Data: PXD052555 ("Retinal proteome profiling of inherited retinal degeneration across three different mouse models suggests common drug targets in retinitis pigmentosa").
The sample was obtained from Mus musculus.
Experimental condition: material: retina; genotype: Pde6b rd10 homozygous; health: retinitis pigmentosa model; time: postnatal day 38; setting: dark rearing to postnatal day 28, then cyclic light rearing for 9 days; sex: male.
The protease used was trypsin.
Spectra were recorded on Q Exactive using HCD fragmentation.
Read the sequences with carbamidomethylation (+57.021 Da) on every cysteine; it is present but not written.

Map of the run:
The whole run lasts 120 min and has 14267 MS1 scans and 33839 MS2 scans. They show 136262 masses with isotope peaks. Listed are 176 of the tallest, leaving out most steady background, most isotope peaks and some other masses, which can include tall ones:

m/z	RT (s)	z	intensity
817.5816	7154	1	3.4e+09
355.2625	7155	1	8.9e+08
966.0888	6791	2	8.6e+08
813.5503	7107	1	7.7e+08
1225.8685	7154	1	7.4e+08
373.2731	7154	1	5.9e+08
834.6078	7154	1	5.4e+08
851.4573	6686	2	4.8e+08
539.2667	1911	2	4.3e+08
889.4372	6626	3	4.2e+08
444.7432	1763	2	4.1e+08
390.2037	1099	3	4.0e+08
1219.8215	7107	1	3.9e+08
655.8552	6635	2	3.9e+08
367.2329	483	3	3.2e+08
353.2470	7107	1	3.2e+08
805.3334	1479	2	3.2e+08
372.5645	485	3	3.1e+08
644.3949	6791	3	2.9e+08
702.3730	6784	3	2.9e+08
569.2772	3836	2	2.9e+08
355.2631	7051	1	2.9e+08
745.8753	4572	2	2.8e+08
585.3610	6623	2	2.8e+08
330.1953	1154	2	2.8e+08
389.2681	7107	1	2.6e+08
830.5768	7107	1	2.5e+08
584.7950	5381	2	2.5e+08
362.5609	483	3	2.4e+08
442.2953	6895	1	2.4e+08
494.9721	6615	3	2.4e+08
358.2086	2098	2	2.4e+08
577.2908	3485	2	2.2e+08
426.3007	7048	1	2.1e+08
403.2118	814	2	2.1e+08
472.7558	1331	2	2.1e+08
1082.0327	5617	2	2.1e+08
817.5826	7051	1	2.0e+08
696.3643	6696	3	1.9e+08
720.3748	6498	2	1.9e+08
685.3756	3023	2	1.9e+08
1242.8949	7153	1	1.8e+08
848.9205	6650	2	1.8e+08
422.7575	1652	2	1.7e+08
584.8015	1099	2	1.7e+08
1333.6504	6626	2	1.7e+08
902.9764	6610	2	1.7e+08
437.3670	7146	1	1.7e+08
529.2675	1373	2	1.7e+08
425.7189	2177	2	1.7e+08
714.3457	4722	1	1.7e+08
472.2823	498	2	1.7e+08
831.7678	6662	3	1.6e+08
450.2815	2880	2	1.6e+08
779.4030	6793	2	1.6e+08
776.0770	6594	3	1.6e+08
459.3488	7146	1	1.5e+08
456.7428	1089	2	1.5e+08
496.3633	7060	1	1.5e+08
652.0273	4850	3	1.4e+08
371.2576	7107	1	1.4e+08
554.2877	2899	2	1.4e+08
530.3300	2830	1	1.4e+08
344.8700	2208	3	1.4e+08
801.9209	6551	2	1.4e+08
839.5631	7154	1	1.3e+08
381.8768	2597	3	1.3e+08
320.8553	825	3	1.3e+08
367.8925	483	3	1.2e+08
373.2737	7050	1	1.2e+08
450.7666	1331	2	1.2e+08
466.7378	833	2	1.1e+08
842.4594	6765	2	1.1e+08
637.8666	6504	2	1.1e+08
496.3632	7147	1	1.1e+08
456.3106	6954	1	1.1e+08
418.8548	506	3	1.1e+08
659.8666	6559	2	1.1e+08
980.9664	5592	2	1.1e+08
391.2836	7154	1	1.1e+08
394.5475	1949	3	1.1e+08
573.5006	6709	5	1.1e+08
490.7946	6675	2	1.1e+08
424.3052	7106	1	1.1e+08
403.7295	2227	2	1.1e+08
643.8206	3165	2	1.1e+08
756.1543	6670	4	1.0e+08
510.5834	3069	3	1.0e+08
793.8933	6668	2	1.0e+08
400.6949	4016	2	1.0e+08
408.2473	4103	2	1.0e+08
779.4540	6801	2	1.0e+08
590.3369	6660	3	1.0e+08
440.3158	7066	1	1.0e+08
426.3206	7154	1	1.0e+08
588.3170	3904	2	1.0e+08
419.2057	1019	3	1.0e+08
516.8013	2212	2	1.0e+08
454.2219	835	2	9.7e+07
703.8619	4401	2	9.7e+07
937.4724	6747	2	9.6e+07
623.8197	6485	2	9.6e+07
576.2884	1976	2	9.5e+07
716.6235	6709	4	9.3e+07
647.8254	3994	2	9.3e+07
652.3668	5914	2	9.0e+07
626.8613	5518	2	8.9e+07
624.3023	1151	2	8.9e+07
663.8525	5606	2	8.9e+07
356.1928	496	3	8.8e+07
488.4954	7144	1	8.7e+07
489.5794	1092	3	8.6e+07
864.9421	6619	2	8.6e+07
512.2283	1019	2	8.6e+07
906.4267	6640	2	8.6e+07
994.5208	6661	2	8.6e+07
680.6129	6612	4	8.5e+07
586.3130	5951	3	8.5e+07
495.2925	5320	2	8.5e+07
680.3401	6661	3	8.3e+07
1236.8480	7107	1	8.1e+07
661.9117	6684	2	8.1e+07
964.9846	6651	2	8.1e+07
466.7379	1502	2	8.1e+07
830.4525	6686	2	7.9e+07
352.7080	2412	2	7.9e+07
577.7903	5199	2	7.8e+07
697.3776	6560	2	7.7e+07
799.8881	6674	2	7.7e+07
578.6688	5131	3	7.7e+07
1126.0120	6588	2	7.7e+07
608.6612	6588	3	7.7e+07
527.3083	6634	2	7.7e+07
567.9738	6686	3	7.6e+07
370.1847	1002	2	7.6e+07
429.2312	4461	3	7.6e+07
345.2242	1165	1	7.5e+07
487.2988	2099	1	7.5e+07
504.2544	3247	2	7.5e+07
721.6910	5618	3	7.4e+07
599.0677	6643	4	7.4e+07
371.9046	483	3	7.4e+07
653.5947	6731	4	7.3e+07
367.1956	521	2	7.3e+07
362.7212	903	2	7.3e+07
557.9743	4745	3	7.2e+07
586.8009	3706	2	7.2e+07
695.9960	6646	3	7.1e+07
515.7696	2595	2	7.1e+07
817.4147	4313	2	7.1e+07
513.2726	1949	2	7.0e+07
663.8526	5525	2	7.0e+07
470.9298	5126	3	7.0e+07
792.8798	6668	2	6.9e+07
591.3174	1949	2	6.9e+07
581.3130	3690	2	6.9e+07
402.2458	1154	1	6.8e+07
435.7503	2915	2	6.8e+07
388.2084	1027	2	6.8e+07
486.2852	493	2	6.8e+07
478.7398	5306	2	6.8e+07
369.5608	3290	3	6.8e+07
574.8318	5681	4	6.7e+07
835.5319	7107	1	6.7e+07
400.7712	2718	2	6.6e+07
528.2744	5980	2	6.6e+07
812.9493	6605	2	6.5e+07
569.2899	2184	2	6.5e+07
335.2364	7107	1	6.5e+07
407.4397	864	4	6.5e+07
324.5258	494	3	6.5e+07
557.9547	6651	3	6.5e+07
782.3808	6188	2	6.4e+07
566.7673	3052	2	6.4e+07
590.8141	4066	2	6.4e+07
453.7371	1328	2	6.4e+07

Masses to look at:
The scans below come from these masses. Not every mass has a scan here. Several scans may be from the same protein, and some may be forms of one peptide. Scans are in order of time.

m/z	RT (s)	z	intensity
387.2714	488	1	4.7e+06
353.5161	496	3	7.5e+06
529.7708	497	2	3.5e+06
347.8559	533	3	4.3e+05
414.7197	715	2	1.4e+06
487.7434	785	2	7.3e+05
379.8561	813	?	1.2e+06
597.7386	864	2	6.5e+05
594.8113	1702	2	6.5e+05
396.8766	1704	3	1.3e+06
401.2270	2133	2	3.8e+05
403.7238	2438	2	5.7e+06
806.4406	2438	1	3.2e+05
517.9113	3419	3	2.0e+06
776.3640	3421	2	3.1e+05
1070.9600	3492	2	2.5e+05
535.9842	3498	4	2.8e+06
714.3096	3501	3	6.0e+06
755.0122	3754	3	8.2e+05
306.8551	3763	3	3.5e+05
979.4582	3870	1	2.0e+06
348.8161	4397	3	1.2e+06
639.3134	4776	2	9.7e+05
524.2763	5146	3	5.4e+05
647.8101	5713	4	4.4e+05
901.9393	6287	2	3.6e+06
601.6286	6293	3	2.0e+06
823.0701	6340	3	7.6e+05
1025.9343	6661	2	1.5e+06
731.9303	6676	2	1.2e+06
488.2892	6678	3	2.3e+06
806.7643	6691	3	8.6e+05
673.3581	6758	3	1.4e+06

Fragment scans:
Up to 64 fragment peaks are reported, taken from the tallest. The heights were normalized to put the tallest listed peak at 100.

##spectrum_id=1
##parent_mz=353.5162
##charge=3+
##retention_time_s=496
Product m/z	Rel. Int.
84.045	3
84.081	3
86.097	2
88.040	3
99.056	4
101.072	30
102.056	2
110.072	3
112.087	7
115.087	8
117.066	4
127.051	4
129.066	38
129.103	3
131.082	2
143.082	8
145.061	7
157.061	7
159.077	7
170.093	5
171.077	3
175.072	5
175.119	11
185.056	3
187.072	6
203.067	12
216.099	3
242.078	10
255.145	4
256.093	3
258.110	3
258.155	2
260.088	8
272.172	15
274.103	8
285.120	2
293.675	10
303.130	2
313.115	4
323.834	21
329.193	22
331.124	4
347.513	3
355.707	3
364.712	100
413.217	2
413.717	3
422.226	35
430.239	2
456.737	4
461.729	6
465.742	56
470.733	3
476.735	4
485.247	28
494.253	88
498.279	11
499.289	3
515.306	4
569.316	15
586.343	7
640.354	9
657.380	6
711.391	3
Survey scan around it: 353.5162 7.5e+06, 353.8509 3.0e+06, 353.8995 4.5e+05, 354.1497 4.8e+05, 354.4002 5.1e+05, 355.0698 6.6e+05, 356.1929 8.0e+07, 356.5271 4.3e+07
Peak annotations: y(1) (175.119), y(2) (272.172), y(4) (515.306), y(4)^2 (258.155), y(5) (586.343), y(5)^2 (293.675), y(6) (657.380), y(6)^2 (329.193), y(7)^2 (364.712), y(8)^2 (422.226), y(9)^2 (465.742), y(10)^2 (494.253), b(2) (129.066), b(3) (216.099), b(4) (331.124), y(2)-NH3 (255.145), y(4)-NH3 (498.279), y(5)-NH3 (569.316), y(6)-NH3 (640.354), y(7)-NH3 (711.391), y(7)-H2O^2 (355.707), y(8)-H2O^2 (413.217), y(8)-NH3^2 (413.717), y(9)-H2O^2 (456.737), y(10)-H2O^2 (485.247), b(4)-H2O (313.115), a(2) (101.072), a(4) (303.130), precursor-H2O^3 (347.513), int AA-CO (115.087), int GS-CO (117.066), int GS-H2O (127.051), int AS-CO (131.082), int AA (143.082), int GS (145.061), int AS (159.077), int SD-CO (175.072), int SD-H2O (185.056), int DA (187.072), int SD (203.067), int GSD-H2O (242.078), int SDA-H2O (256.093), int DAA (258.110), int GSD (260.088), int SDA (274.103), immonium D (88.040), immonium R-NH3 (112.087)
Leading candidate: AGSDAAASRPR (very high, 99%)

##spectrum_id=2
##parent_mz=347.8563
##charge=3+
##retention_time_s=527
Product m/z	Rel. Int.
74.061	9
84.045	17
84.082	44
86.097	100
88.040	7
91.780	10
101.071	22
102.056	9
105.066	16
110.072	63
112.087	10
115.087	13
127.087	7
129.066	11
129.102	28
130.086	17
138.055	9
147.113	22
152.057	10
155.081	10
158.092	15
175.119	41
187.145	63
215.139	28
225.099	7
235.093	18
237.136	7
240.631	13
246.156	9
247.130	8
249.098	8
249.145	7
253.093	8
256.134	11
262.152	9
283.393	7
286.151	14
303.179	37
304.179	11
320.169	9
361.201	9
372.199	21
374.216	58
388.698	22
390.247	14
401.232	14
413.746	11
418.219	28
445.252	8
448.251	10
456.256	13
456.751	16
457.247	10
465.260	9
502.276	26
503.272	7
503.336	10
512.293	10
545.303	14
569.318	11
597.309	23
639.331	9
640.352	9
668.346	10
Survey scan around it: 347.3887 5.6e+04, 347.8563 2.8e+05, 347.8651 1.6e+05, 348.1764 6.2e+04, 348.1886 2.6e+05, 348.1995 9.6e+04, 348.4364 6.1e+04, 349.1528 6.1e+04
Peak annotations: y(1) (175.119), y(2) (246.156), y(3) (303.179), y(4) (374.216), y(5) (445.252), y(6) (502.276), b(3)^2 (158.092), b(4) (372.199), b(7) (597.309), b(8) (668.346), y(3)-NH3 (286.151), a(7) (569.318), a(8) (640.352), immonium T (74.061), immonium R-NH3 (112.087)
Leading candidate: GRTGPAGAAGAR (very high, 99%)

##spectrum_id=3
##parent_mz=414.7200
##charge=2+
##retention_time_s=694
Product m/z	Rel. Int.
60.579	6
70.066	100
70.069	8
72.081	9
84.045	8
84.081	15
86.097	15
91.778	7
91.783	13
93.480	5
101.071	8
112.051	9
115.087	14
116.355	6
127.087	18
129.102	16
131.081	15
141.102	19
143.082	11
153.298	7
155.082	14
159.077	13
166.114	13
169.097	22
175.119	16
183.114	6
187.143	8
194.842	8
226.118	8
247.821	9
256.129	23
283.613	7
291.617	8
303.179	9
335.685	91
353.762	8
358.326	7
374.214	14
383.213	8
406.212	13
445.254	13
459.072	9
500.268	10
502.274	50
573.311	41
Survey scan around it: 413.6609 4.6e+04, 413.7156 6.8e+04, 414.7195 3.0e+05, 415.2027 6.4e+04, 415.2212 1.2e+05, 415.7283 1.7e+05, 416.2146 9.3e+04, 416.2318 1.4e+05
Against scan 2, the neutral mass is about 213.12 Da lighter. Recurring here: that scan's y(1), y(3), y(4), y(5) and y(6). Shifted by that mass: scan 2's b(4) to 159.077 (b(2) here).
Peak annotations: y(1) (175.119), y(3) (303.179), y(4) (374.214), y(5) (445.254), y(6) (502.274), y(7) (573.311), y(8)^2 (335.685), b(2) (159.077), b(3) (256.129), a(2) (131.081), int AA-CO (115.087), int GP-CO (127.087), int PA-CO (141.102), int AA (143.082), int GP (155.082), int PA (169.097), int GPA (226.118), immonium P (70.066)
Leading candidate: TGPAGAAGAR (very high, 99%)

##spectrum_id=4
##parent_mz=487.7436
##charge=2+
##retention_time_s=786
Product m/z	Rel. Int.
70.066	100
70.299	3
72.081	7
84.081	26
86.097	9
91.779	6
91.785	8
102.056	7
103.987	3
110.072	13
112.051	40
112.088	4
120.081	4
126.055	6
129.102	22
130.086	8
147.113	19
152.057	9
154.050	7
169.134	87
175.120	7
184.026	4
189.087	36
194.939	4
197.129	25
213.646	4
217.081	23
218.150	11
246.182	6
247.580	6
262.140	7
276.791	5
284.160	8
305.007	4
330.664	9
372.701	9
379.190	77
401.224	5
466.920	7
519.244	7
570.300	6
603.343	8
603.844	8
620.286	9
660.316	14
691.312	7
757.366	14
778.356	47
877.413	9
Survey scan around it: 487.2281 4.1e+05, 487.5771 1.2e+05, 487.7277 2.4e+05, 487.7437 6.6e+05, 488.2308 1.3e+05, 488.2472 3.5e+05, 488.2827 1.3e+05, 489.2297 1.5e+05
Peak annotations: y(1) (147.113), y(2) (262.140), y(5) (519.244), y(6) (620.286), y(8) (778.356), y(9) (877.413), b(2) (197.129), b(3) (284.160), y(1)-H2O (129.102), y(1)-NH3 (130.086), a(2) (169.134), immonium P (70.066), immonium V (72.081), immonium K-NH3 (84.081), immonium E (102.056)
Leading candidate: PVSATGAEDK (very high, 99%)

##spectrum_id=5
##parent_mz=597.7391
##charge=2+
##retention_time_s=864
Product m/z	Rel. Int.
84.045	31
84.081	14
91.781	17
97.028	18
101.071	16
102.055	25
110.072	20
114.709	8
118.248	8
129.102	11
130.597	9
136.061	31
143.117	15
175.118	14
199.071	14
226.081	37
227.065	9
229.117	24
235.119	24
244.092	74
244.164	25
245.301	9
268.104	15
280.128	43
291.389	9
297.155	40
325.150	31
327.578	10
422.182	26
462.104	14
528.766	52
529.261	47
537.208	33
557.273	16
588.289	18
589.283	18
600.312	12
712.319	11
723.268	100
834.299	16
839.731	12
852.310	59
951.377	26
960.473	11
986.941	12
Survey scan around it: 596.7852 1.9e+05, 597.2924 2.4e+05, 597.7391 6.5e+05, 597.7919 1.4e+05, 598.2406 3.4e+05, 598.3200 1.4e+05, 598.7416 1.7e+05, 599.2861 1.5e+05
Peak annotations: y(1) (175.118), y(3) (422.182), y(4) (537.208), y(6) (723.268), y(7) (852.310), y(8) (951.377), b(2) (244.092), y(7)-H2O (834.299), b(2)-H2O (226.081), b(2)-NH3 (227.065), b(3)-H2O (325.150), a(1) (102.055), int VE (229.117), immonium E-H2O (84.045)
Leading candidate: ENVEGEDCSR (very high, 99%)

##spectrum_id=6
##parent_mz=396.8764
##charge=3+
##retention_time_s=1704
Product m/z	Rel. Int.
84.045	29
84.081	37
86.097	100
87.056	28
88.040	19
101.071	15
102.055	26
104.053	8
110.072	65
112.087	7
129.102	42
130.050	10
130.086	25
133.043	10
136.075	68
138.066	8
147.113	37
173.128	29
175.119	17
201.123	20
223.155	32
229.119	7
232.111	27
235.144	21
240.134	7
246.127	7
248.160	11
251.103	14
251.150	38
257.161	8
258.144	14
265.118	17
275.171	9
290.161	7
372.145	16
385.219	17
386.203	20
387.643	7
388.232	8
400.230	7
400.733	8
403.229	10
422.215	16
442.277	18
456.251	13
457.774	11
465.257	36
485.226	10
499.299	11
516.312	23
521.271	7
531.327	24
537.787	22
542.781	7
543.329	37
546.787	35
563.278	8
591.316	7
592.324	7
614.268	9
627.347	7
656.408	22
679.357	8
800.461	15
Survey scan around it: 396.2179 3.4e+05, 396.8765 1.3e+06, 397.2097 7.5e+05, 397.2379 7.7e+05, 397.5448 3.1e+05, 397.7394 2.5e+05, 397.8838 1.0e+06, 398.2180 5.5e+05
Peak annotations: y(1) (147.113), y(2) (275.171), y(3) (403.229), y(4) (516.312), y(7)^2 (457.774), y(8)^2 (537.787), y(1)-H2O (129.102), y(1)-NH3 (130.086), y(2)-H2O (257.161), y(2)-NH3 (258.144), y(3)-H2O (385.219), y(3)-NH3 (386.203), y(5)-H2O (627.347), a(1) (87.056), immonium E-H2O (84.045), immonium K-NH3 (84.081), immonium L/I (86.097), immonium Q (101.071), immonium E (102.055), immonium R-NH3 (112.087), immonium C(cam) (133.043)
Leading candidate: NCRLELQQK (very high, 99%)

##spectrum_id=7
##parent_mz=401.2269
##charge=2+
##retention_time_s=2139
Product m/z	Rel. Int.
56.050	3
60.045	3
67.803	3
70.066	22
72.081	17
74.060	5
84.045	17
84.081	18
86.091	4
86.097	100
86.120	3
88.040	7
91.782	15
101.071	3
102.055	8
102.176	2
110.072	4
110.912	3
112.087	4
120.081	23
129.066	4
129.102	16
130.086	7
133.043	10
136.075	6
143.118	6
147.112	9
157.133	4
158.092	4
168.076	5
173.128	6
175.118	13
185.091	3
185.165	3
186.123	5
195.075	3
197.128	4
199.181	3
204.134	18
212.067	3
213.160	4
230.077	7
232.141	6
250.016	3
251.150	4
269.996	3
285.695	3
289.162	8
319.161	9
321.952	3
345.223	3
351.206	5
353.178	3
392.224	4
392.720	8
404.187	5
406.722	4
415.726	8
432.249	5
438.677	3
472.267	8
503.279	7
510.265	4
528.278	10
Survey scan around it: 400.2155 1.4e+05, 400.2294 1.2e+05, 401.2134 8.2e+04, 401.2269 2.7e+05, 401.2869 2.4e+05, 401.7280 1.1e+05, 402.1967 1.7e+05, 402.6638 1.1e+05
Peak annotations: y(1) (147.112), y(2) (204.134), y(3) (319.161), y(4) (432.249), y(5) (503.279), y(1)-H2O (129.102), y(1)-NH3 (130.086), y(2)-H2O (186.123), b(2)-H2O (168.076), b(4)-NH3 (353.178), a(1) (101.071), a(2) (158.092), precursor-H2O^2 (392.224), immonium Q-NH3 (84.045), immonium K-NH3 (84.081), immonium L/I (86.097), immonium D (88.040)
Leading candidate: QGLALDGK (very high, 99%)

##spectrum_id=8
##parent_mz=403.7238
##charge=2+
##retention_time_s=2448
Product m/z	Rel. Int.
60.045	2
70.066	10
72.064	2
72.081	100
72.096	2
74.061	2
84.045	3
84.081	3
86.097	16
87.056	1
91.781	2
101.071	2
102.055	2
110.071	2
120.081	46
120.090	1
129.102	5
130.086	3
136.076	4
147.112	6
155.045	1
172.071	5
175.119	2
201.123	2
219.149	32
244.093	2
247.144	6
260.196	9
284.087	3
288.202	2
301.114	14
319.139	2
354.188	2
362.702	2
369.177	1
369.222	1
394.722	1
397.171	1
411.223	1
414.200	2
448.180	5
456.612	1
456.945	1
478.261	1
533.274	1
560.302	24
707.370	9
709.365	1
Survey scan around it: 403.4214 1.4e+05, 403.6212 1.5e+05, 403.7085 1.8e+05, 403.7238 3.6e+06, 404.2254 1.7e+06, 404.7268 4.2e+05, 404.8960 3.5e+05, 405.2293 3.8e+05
Peak annotations: y(1) (147.112), y(2) (260.196), y(5) (560.302), y(6) (707.370), y(6)^2 (354.188), b(2) (247.144), y(1)-H2O (129.102), y(1)-NH3 (130.086), a(2) (219.149), precursor-H2O^2 (394.722), int GN (172.071), int NE (244.093), int GNE (301.114), int FGN (319.139), int GNEI (414.200), int FGNE (448.180), immonium V (72.081), immonium E-H2O (84.045), immonium K-NH3 (84.081), immonium L/I (86.097), immonium N (87.056), immonium E (102.055), immonium F (120.081)
Leading candidate: VFGNEIK (high, 90%)

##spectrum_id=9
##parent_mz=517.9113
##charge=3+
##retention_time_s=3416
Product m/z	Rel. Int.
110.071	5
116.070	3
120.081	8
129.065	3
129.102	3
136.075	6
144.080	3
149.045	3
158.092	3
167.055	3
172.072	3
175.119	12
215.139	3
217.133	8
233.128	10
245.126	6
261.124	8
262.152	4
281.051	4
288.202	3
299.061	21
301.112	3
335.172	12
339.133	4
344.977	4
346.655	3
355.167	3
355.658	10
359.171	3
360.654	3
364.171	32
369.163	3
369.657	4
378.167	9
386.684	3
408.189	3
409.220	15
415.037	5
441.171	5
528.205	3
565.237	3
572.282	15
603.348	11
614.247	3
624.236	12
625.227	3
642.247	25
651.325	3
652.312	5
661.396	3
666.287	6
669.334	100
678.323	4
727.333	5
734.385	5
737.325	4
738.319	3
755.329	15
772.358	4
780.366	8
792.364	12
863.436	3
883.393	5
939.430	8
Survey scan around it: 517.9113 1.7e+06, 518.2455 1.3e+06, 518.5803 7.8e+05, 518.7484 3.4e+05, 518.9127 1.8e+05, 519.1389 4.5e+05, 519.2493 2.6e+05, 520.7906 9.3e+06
Peak annotations: y(1) (175.119), y(2) (262.152), y(3) (409.220), y(4) (572.282), y(5) (669.334), y(5)^2 (335.172), b(4) (441.171), b(5) (528.205), b(6) (642.247), b(7) (755.329), b(7)^2 (378.167), b(8) (883.393), y(1)-NH3 (158.092), y(2)-NH3 (245.126), y(5)-H2O (651.325), y(5)-NH3 (652.312), y(6)-NH3 (780.366), b(6)-H2O (624.236), b(6)-NH3 (625.227), b(7)-H2O (737.325), b(7)-H2O^2 (369.163), b(7)-NH3^2 (369.657), a(6) (614.247), a(7) (727.333), int PY-CO (233.128), int PY (261.124), int PYF (408.189), immonium H (110.071), immonium F (120.081), immonium Y (136.075)
Leading candidate: STDHSNLQPYFSR (very high, 99%)

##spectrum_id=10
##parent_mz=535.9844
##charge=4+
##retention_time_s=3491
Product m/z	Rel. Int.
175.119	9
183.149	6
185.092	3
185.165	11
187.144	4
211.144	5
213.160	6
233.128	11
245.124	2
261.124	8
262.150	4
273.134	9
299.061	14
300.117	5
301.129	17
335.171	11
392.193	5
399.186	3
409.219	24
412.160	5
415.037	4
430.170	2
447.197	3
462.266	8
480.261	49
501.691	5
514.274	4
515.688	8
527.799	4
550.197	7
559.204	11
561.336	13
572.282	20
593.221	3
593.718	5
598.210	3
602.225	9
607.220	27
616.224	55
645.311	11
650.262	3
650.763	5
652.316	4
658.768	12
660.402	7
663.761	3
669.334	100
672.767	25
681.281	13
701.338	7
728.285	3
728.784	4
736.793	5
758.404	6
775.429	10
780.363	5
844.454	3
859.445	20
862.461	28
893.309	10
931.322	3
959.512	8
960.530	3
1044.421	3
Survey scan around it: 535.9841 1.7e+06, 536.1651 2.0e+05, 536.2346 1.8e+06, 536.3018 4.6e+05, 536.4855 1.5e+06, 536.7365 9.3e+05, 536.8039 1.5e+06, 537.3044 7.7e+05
Relative to scan 9, this peptide measures about 589.20 Da heavier. Shared peaks include scan 9's y(1), y(2), y(3), y(4), y(5) and y(5)^2. Shifted by that mass, divided by the ion's charge: that scan's b(7)^2 to 672.767 (b(11)^2 here).
Peak annotations: y(1) (175.119), y(2) (262.150), y(3) (409.219), y(4) (572.282), y(5) (669.334), y(5)^2 (335.171), b(2) (301.129), b(3) (430.170), b(7) (893.309), b(8)^2 (515.688), b(9)^2 (559.204), b(10)^2 (616.224), b(11)^2 (672.767), b(12)^2 (736.793), y(2)-NH3 (245.124), y(3)-NH3 (392.193), y(6)-NH3 (780.363), b(3)-H2O (412.160), b(9)-H2O^2 (550.197), b(10)-H2O^2 (607.220), b(11)-H2O^2 (663.761), b(12)-NH3^2 (728.285), a(2) (273.134), int PY-CO (233.128), int PY (261.124), b(12)-NH3^2 M+1 (728.784)
Leading candidate: HYECSTDHSNLQPYFSR (very high, 99%)
Further peaks fit a co-eluting peptide: LPSDVVTSVR, 2+, precursor 536.80. Ions: b(2) (211.144), y(4) (462.266), y(5) (561.336), y(6) (660.402), y(7) (775.429), y(8) (862.461), y(9) (959.512)

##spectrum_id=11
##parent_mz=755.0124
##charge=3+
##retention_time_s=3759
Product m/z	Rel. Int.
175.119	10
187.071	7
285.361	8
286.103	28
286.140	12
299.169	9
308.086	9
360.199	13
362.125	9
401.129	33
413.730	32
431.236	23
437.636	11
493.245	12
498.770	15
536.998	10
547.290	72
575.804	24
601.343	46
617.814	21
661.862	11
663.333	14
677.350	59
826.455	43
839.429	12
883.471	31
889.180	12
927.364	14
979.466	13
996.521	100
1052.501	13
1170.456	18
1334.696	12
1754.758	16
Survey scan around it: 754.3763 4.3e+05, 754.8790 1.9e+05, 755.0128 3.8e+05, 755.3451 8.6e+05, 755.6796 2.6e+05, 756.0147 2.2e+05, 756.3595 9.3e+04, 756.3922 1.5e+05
Peak annotations: y(1) (175.119), y(3) (360.199), y(4) (431.236), y(6) (601.343), y(8) (826.455), y(8)^2 (413.730), y(9) (883.471), y(10) (996.521), y(10)^2 (498.770), y(11)^2 (547.290), y(12)^2 (575.804), b(2) (187.071), b(13) (1170.456), int P[+15.9949]GD (286.103), int GLD (286.140), int QGL (299.169), int P[+15.9949]GDD (401.129)
Leading candidate: GEP[+15.9949]GDDGPSGLDGPP[+15.9949]GPQGLAGQR (very low, 35%)

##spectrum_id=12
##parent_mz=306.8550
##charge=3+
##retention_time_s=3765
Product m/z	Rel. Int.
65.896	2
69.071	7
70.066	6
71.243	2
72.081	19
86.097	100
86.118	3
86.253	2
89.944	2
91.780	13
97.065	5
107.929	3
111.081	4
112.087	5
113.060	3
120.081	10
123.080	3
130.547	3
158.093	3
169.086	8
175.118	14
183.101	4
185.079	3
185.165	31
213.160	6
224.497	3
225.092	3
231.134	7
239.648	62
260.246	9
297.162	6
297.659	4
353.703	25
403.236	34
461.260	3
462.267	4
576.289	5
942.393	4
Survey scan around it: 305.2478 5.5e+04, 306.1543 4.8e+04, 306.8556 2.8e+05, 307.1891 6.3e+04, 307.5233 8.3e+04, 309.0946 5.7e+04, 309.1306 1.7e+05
Peak annotations: y(1) (175.118), y(3)^2 (239.648), y(4)^2 (297.162), y(5)^2 (353.703), y(6)^2 (403.236), b(2) (213.160), y(1)-NH3 (158.093), y(3)-NH3 (461.260), y(3)-NH3^2 (231.134), y(4)-NH3 (576.289), a(2) (185.165), immonium V (72.081), immonium L/I (86.097), immonium R-NH3 (112.087), immonium F (120.081)
Leading candidate: IVLDFRR (very high, 99%)

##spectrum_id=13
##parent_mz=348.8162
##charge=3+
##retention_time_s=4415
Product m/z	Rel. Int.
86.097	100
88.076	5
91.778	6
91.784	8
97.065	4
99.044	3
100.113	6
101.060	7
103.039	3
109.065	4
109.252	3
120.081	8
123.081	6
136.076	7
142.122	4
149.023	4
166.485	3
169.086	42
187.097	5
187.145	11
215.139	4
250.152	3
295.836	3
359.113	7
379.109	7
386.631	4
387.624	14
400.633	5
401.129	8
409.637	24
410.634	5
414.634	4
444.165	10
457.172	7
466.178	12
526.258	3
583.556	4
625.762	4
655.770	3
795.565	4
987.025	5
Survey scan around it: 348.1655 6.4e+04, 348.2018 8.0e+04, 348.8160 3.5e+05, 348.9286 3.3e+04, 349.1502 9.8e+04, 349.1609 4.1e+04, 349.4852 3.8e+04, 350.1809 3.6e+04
Peak annotations: no ion series assigned
Leading candidate: no peptide assigned

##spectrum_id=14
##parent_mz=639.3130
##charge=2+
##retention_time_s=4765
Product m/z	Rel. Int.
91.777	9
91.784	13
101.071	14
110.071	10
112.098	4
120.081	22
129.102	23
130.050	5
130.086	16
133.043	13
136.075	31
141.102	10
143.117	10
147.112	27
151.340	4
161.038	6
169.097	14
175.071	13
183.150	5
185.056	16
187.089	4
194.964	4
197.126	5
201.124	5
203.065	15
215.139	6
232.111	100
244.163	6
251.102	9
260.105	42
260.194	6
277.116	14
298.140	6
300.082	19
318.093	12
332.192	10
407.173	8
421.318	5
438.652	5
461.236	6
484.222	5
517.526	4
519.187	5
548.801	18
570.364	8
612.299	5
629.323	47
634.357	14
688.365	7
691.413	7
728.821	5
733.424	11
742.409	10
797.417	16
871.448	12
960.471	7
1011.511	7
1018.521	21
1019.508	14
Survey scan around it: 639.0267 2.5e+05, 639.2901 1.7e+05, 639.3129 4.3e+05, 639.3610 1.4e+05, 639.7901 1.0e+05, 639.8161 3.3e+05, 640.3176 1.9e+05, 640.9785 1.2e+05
Peak annotations: y(1) (147.112), y(3) (332.192), y(4) (461.236), y(6) (629.323), y(7) (742.409), y(8) (871.448), y(9) (1018.521), b(2) (260.105), b(3) (407.173), y(1)-H2O (129.102), y(1)-NH3 (130.086), y(2)-NH3 (201.124), y(6)-NH3 (612.299), a(1) (133.043), a(2) (232.111), int PA-CO (141.102), int PA (169.097), int FE (277.116), int PAE (298.140), immonium F (120.081)
Leading candidate: CVFELPAENAK (very high, 99%)

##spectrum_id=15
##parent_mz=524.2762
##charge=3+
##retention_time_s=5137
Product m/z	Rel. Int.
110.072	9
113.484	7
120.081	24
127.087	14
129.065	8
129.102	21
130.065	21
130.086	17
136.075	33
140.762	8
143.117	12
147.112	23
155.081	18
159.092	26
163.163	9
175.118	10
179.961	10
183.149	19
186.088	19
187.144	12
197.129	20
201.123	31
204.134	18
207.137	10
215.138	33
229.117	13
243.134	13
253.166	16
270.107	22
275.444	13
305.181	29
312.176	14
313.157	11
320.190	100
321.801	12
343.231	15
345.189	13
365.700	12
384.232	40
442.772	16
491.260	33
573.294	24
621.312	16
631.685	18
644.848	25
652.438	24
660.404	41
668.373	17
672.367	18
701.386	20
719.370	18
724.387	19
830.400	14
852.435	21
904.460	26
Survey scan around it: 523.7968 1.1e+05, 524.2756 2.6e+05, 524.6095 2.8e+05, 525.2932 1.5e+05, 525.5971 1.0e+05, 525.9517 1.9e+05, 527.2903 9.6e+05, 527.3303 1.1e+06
Peak annotations: y(1) (147.112), y(2) (204.134), y(3) (305.181), y(4) (491.260), y(6) (719.370), b(3) (384.232), b(6) (724.387), y(1)-H2O (129.102), y(1)-NH3 (130.086), y(7)-NH3 (830.400), b(2)-NH3 (253.166), b(2)-NH3^2 (127.087), immonium W (159.092)
Leading candidate: IRNPWGQVEWTGK (very high, 99%)

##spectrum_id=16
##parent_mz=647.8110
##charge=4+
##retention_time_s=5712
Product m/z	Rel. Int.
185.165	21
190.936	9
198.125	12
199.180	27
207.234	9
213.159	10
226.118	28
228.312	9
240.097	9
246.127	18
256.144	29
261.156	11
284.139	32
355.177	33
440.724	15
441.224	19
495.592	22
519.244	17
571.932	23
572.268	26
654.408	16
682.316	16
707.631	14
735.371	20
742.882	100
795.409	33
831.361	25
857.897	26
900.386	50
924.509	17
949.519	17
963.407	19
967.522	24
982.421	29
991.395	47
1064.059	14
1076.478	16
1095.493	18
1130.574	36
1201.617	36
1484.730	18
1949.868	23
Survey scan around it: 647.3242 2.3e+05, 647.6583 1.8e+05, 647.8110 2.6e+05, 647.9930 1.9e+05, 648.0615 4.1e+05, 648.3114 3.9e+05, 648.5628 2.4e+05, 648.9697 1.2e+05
Peak annotations: y(8) (967.522), y(9) (1130.574), y(10) (1201.617), y(12) (1484.730), y(12)^2 (742.882), y(12)^3 (495.592), b(9) (831.361), b(10) (991.395), y(8)-H2O (949.519), int PWA (355.177)
Leading candidate: SGAGREDSACIPWAYYSTVDRVK (high, 90%)

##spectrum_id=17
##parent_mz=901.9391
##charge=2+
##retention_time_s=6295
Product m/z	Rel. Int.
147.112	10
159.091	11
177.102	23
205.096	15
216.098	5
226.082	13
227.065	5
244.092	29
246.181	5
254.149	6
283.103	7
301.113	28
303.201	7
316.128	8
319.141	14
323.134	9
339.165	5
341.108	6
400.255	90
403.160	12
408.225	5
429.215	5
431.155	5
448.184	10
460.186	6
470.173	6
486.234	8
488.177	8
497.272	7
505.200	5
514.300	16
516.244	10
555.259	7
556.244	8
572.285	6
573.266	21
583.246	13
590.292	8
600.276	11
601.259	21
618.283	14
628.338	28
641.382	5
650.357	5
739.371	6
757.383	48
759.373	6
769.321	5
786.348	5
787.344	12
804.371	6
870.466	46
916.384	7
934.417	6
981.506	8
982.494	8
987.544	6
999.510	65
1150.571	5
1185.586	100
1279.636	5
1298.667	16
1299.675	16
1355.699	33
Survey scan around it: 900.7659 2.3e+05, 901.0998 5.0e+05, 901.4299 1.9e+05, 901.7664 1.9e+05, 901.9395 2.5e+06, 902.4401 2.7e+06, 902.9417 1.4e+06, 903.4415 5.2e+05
Peak annotations: y(1) (147.112), y(2) (246.181), y(3) (303.201), y(4) (400.255), y(5) (514.300), y(6) (628.338), y(7) (757.383), y(8) (870.466), y(9) (999.510), y(10) (1185.586), y(11) (1298.667), y(12) (1355.699), b(2) (205.096), b(3) (319.141), b(4) (448.184), b(5) (505.200), b(6) (618.283), b(7) (804.371), y(5)-NH3 (497.272), y(7)-H2O (739.371), y(9)-H2O (981.506), y(9)-NH3 (982.494), b(4)-NH3 (431.155), b(5)-NH3 (488.177), b(6)-H2O (600.276), b(6)-NH3 (601.259), b(7)-H2O (786.348), b(7)-NH3 (787.344), b(8)-NH3 (916.384), a(2) (177.102), a(6) (590.292), int NE-CO (216.098), int NE-H2O (226.082), int NE (244.092), int PGV (254.149), int NEG-H2O (283.103), int NEG (301.113), int WE (316.128), int LWE (429.215), int EGLW (486.234), immonium W (159.091), y(11) M+1 (1299.675)
Leading candidate: GFNEGLWEIENNPGVK (very high, 99%)

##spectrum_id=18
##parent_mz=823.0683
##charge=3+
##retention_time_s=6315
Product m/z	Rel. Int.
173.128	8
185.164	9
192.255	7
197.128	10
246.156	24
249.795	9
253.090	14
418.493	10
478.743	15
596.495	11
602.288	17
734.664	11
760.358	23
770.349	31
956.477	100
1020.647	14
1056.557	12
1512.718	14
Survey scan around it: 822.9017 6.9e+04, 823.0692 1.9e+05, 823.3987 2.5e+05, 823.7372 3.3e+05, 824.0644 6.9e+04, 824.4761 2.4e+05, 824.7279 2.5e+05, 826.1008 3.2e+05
Peak annotations: y(2) (246.156), y(6) (602.288), y(8) (760.358), y(10) (956.477), y(10)^2 (478.743), b(6) (770.349), int VP (197.128)
Leading candidate: FNEEHIPDSPFVVPVASPSGDAR (low, 60%)

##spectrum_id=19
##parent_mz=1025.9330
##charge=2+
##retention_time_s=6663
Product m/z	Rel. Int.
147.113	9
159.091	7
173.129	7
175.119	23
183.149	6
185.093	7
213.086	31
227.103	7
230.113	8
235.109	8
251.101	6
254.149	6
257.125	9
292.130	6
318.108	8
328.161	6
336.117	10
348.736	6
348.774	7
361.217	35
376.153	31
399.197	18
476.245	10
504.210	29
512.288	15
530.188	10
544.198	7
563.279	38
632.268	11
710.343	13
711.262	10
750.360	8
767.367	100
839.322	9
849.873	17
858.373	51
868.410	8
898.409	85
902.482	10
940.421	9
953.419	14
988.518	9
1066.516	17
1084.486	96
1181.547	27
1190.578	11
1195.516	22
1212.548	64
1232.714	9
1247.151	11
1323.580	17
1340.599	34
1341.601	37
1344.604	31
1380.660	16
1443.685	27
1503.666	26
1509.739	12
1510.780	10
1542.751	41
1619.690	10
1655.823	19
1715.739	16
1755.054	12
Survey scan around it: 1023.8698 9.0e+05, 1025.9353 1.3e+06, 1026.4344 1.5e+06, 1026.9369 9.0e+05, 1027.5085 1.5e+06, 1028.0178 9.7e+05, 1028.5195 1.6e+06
Peak annotations: y(1) (175.119), y(3) (361.217), y(4) (476.245), y(5) (563.279), y(6) (710.343), y(7) (767.367), y(8) (898.409), y(9) (1084.486), y(10) (1212.548), y(11) (1340.599), y(12) (1503.666), y(14) (1715.739), y(14)^2 (858.373), b(3) (336.117), b(6) (711.262), b(7) (839.322), y(10)-NH3 (1195.516), y(11)-NH3 (1323.580), y(14)-NH3^2 (849.873), b(3)-H2O (318.108), b(5)-H2O (530.188), int PD-CO (185.093), int PD (213.086), int FS (235.109), int QQ (257.125), int YQ (292.130), int DYP (376.153), int PDYQ (504.210), int PDYQQ (632.268), immonium W (159.091), y(11) M+1 (1341.601)
Leading candidate: GDYPDYQQWMGFSDSVR (very high, 99%)

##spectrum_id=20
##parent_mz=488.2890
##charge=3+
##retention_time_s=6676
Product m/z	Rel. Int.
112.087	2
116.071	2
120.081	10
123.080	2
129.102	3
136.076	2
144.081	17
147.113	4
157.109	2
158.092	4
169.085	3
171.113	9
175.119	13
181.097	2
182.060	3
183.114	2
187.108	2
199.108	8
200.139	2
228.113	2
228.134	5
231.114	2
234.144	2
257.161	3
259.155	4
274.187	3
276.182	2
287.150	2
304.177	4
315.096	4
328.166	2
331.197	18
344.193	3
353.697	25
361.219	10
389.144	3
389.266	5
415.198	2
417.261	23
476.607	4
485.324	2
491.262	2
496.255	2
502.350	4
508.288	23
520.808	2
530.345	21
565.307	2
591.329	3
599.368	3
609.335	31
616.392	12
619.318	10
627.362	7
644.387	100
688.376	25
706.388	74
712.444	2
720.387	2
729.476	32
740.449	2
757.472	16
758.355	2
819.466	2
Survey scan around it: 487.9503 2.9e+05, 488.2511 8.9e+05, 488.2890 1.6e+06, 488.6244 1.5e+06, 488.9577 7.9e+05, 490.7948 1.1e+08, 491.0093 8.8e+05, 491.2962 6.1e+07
Peak annotations: y(1) (175.119), y(2) (274.187), y(3) (361.219), y(4) (508.288), y(5) (609.335), y(6) (706.388), y(6)^2 (353.697), y(7) (819.466), b(2) (304.177), b(3) (417.261), b(4) (530.345), b(5) (644.387), b(6) (757.472), y(1)-H2O (157.109), y(1)-NH3 (158.092), y(2)-NH3 (257.161), y(3)-NH3 (344.193), y(4)-NH3 (491.262), y(5)-H2O (591.329), y(6)-H2O (688.376), b(2)-NH3 (287.150), b(2)-NH3^2 (144.081), b(5)-NH3 (627.362), b(6)-NH3 (740.449), a(2) (276.182), a(3) (389.266), a(4) (502.350), a(5) (616.392), a(6) (729.476), int PT-CO (171.113), int PT-H2O (181.097), int SV (187.108), int PT (199.108), int LN-CO (200.139), int LN (228.134), immonium R-NH3 (112.087), immonium F (120.081)
Leading candidate: RFILNLPTFSVR (very high, 99%)

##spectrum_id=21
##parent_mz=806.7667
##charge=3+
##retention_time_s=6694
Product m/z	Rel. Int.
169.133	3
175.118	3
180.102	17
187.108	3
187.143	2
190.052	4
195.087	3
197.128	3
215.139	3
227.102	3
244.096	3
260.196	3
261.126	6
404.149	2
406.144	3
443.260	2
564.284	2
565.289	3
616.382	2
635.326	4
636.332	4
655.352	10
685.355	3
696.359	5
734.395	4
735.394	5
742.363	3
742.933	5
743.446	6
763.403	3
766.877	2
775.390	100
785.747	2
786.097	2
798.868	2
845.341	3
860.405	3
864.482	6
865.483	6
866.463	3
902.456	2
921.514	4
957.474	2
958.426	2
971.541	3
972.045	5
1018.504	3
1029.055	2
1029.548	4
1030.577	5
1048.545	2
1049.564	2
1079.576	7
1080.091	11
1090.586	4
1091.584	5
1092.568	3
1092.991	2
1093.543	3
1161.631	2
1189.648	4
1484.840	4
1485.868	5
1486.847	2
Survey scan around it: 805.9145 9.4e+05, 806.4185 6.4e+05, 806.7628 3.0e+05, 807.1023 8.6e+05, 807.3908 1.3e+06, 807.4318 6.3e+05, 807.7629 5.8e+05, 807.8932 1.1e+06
Peak annotations: y(2) (260.196), y(9) (1161.631), y(12)^2 (742.933), y(14)^2 (864.482), y(16)^2 (971.541), y(17)^2 (1029.055), y(18)^2 (1079.576), b(2) (261.126), b(2)-CH4SO (197.128), b(16)-NH3^2 (957.474), y(16)^2 M+1 (972.045), y(17)^2 M+1 (1029.548)
Leading candidate: LM[+15.9949]TDTINEPILLCRFPVEIK (high, 90%)

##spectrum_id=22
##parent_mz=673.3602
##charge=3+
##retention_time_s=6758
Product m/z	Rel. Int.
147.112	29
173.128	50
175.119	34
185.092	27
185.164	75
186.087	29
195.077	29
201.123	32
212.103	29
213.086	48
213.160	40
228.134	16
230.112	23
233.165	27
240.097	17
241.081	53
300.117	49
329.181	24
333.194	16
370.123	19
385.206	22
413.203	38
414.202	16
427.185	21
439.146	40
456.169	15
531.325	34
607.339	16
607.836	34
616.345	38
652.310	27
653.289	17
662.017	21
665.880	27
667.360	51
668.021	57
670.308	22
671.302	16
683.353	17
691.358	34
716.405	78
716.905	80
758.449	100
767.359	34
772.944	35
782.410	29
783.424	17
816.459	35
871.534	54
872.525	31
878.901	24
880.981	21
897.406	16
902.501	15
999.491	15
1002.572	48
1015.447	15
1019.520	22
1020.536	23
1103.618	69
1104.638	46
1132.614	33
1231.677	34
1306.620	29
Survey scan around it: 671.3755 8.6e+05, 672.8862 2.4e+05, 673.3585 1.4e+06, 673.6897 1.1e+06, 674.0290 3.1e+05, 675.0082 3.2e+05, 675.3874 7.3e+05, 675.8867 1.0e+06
Peak annotations: y(1) (147.112), y(4) (531.325), y(6) (758.449), y(7) (871.534), y(8) (1002.572), y(9) (1103.618), y(10) (1231.677), y(10)^2 (616.345), y(11)^2 (665.880), y(12)^2 (716.405), y(13)^2 (772.944), y(14)^2 (816.459), y(15)^2 (880.981), y(10)-H2O^2 (607.339), y(10)-NH3^2 (607.836), b(2)-H2O (240.097), b(2)-NH3 (241.081), b(3)-NH3 (370.123), b(4)-H2O (456.169), b(6)-H2O (670.308), a(2) (230.112), precursor-H2O^3 (667.360), int TVQ (329.181), y(12)^2 M+1 (716.905)
Leading candidate: QEESITVQTMINILRDK (very high, 99%)

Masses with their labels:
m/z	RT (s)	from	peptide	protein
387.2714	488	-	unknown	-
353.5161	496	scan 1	AGSDAAASRPR	Rpl6
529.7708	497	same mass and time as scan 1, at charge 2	AGSDAAASRPR	Rpl6
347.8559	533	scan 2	GRTGPAGAAGAR	Col2a1
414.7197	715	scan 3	TGPAGAAGAR	Col2a1
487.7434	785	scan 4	PVSATGAEDK	Eprs1
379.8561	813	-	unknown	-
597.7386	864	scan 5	ENVEGEDCSR	Lama2
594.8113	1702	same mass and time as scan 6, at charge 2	NCRLELQQK	Cbr1
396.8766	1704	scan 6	NCRLELQQK	Cbr1
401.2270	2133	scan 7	QGLALDGK	Arr3
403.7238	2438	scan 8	VFGNEIK	Ncl
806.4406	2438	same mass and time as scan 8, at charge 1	VFGNEIK	Ncl
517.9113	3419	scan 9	STDHSNLQPYFSR	Crygd (or a close relative)
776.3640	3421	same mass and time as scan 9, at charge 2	STDHSNLQPYFSR	Crygd (or a close relative)
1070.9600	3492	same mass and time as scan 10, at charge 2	HYECSTDHSNLQPYFSR	Crygd (or a close relative)
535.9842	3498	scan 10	HYECSTDHSNLQPYFSR	Crygd (or a close relative)
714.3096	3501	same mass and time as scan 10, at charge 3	HYECSTDHSNLQPYFSR	Crygd (or a close relative)
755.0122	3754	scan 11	GEP[+15.9949]GDDGPSGLDGPP[+15.9949]GPQGLAGQR (only a guess)	Col2a1, if the peptide is right
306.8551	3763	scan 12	IVLDFRR	Lgals3
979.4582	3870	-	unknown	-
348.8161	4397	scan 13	unknown	-
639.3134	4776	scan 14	CVFELPAENAK	Vapb
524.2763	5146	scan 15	IRNPWGQVEWTGK	Capn2
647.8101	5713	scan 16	SGAGREDSACIPWAYYSTVDRVK	Cp
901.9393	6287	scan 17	GFNEGLWEIENNPGVK	Hdgfl3
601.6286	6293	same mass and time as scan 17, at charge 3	GFNEGLWEIENNPGVK	Hdgfl3
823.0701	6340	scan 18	FNEEHIPDSPFVVPVASPSGDAR (uncertain)	Flna, if the peptide is right
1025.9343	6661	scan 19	GDYPDYQQWMGFSDSVR	Crygd (or a close relative)
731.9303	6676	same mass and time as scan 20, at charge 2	RFILNLPTFSVR	Psmb2
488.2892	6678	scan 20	RFILNLPTFSVR	Psmb2
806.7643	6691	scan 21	LM[+15.9949]TDTINEPILLCRFPVEIK	Nars1
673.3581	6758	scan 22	QEESITVQTMINILRDK	Scrn1

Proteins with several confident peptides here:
- Scans 2 and 3: 2 peptides of Collagen alpha-1(II) chain (Col2a1, P28481). These scans cover residues 333-344 of its 1487 residues. Scan 11 may belong here too.
- Scans 9, 10 and 19: 3 peptides of Gamma-crystallin D (Crygd, P04342). These scans cover residues 16-32 and 61-77 of its 174 residues. Each could also come from a close relative.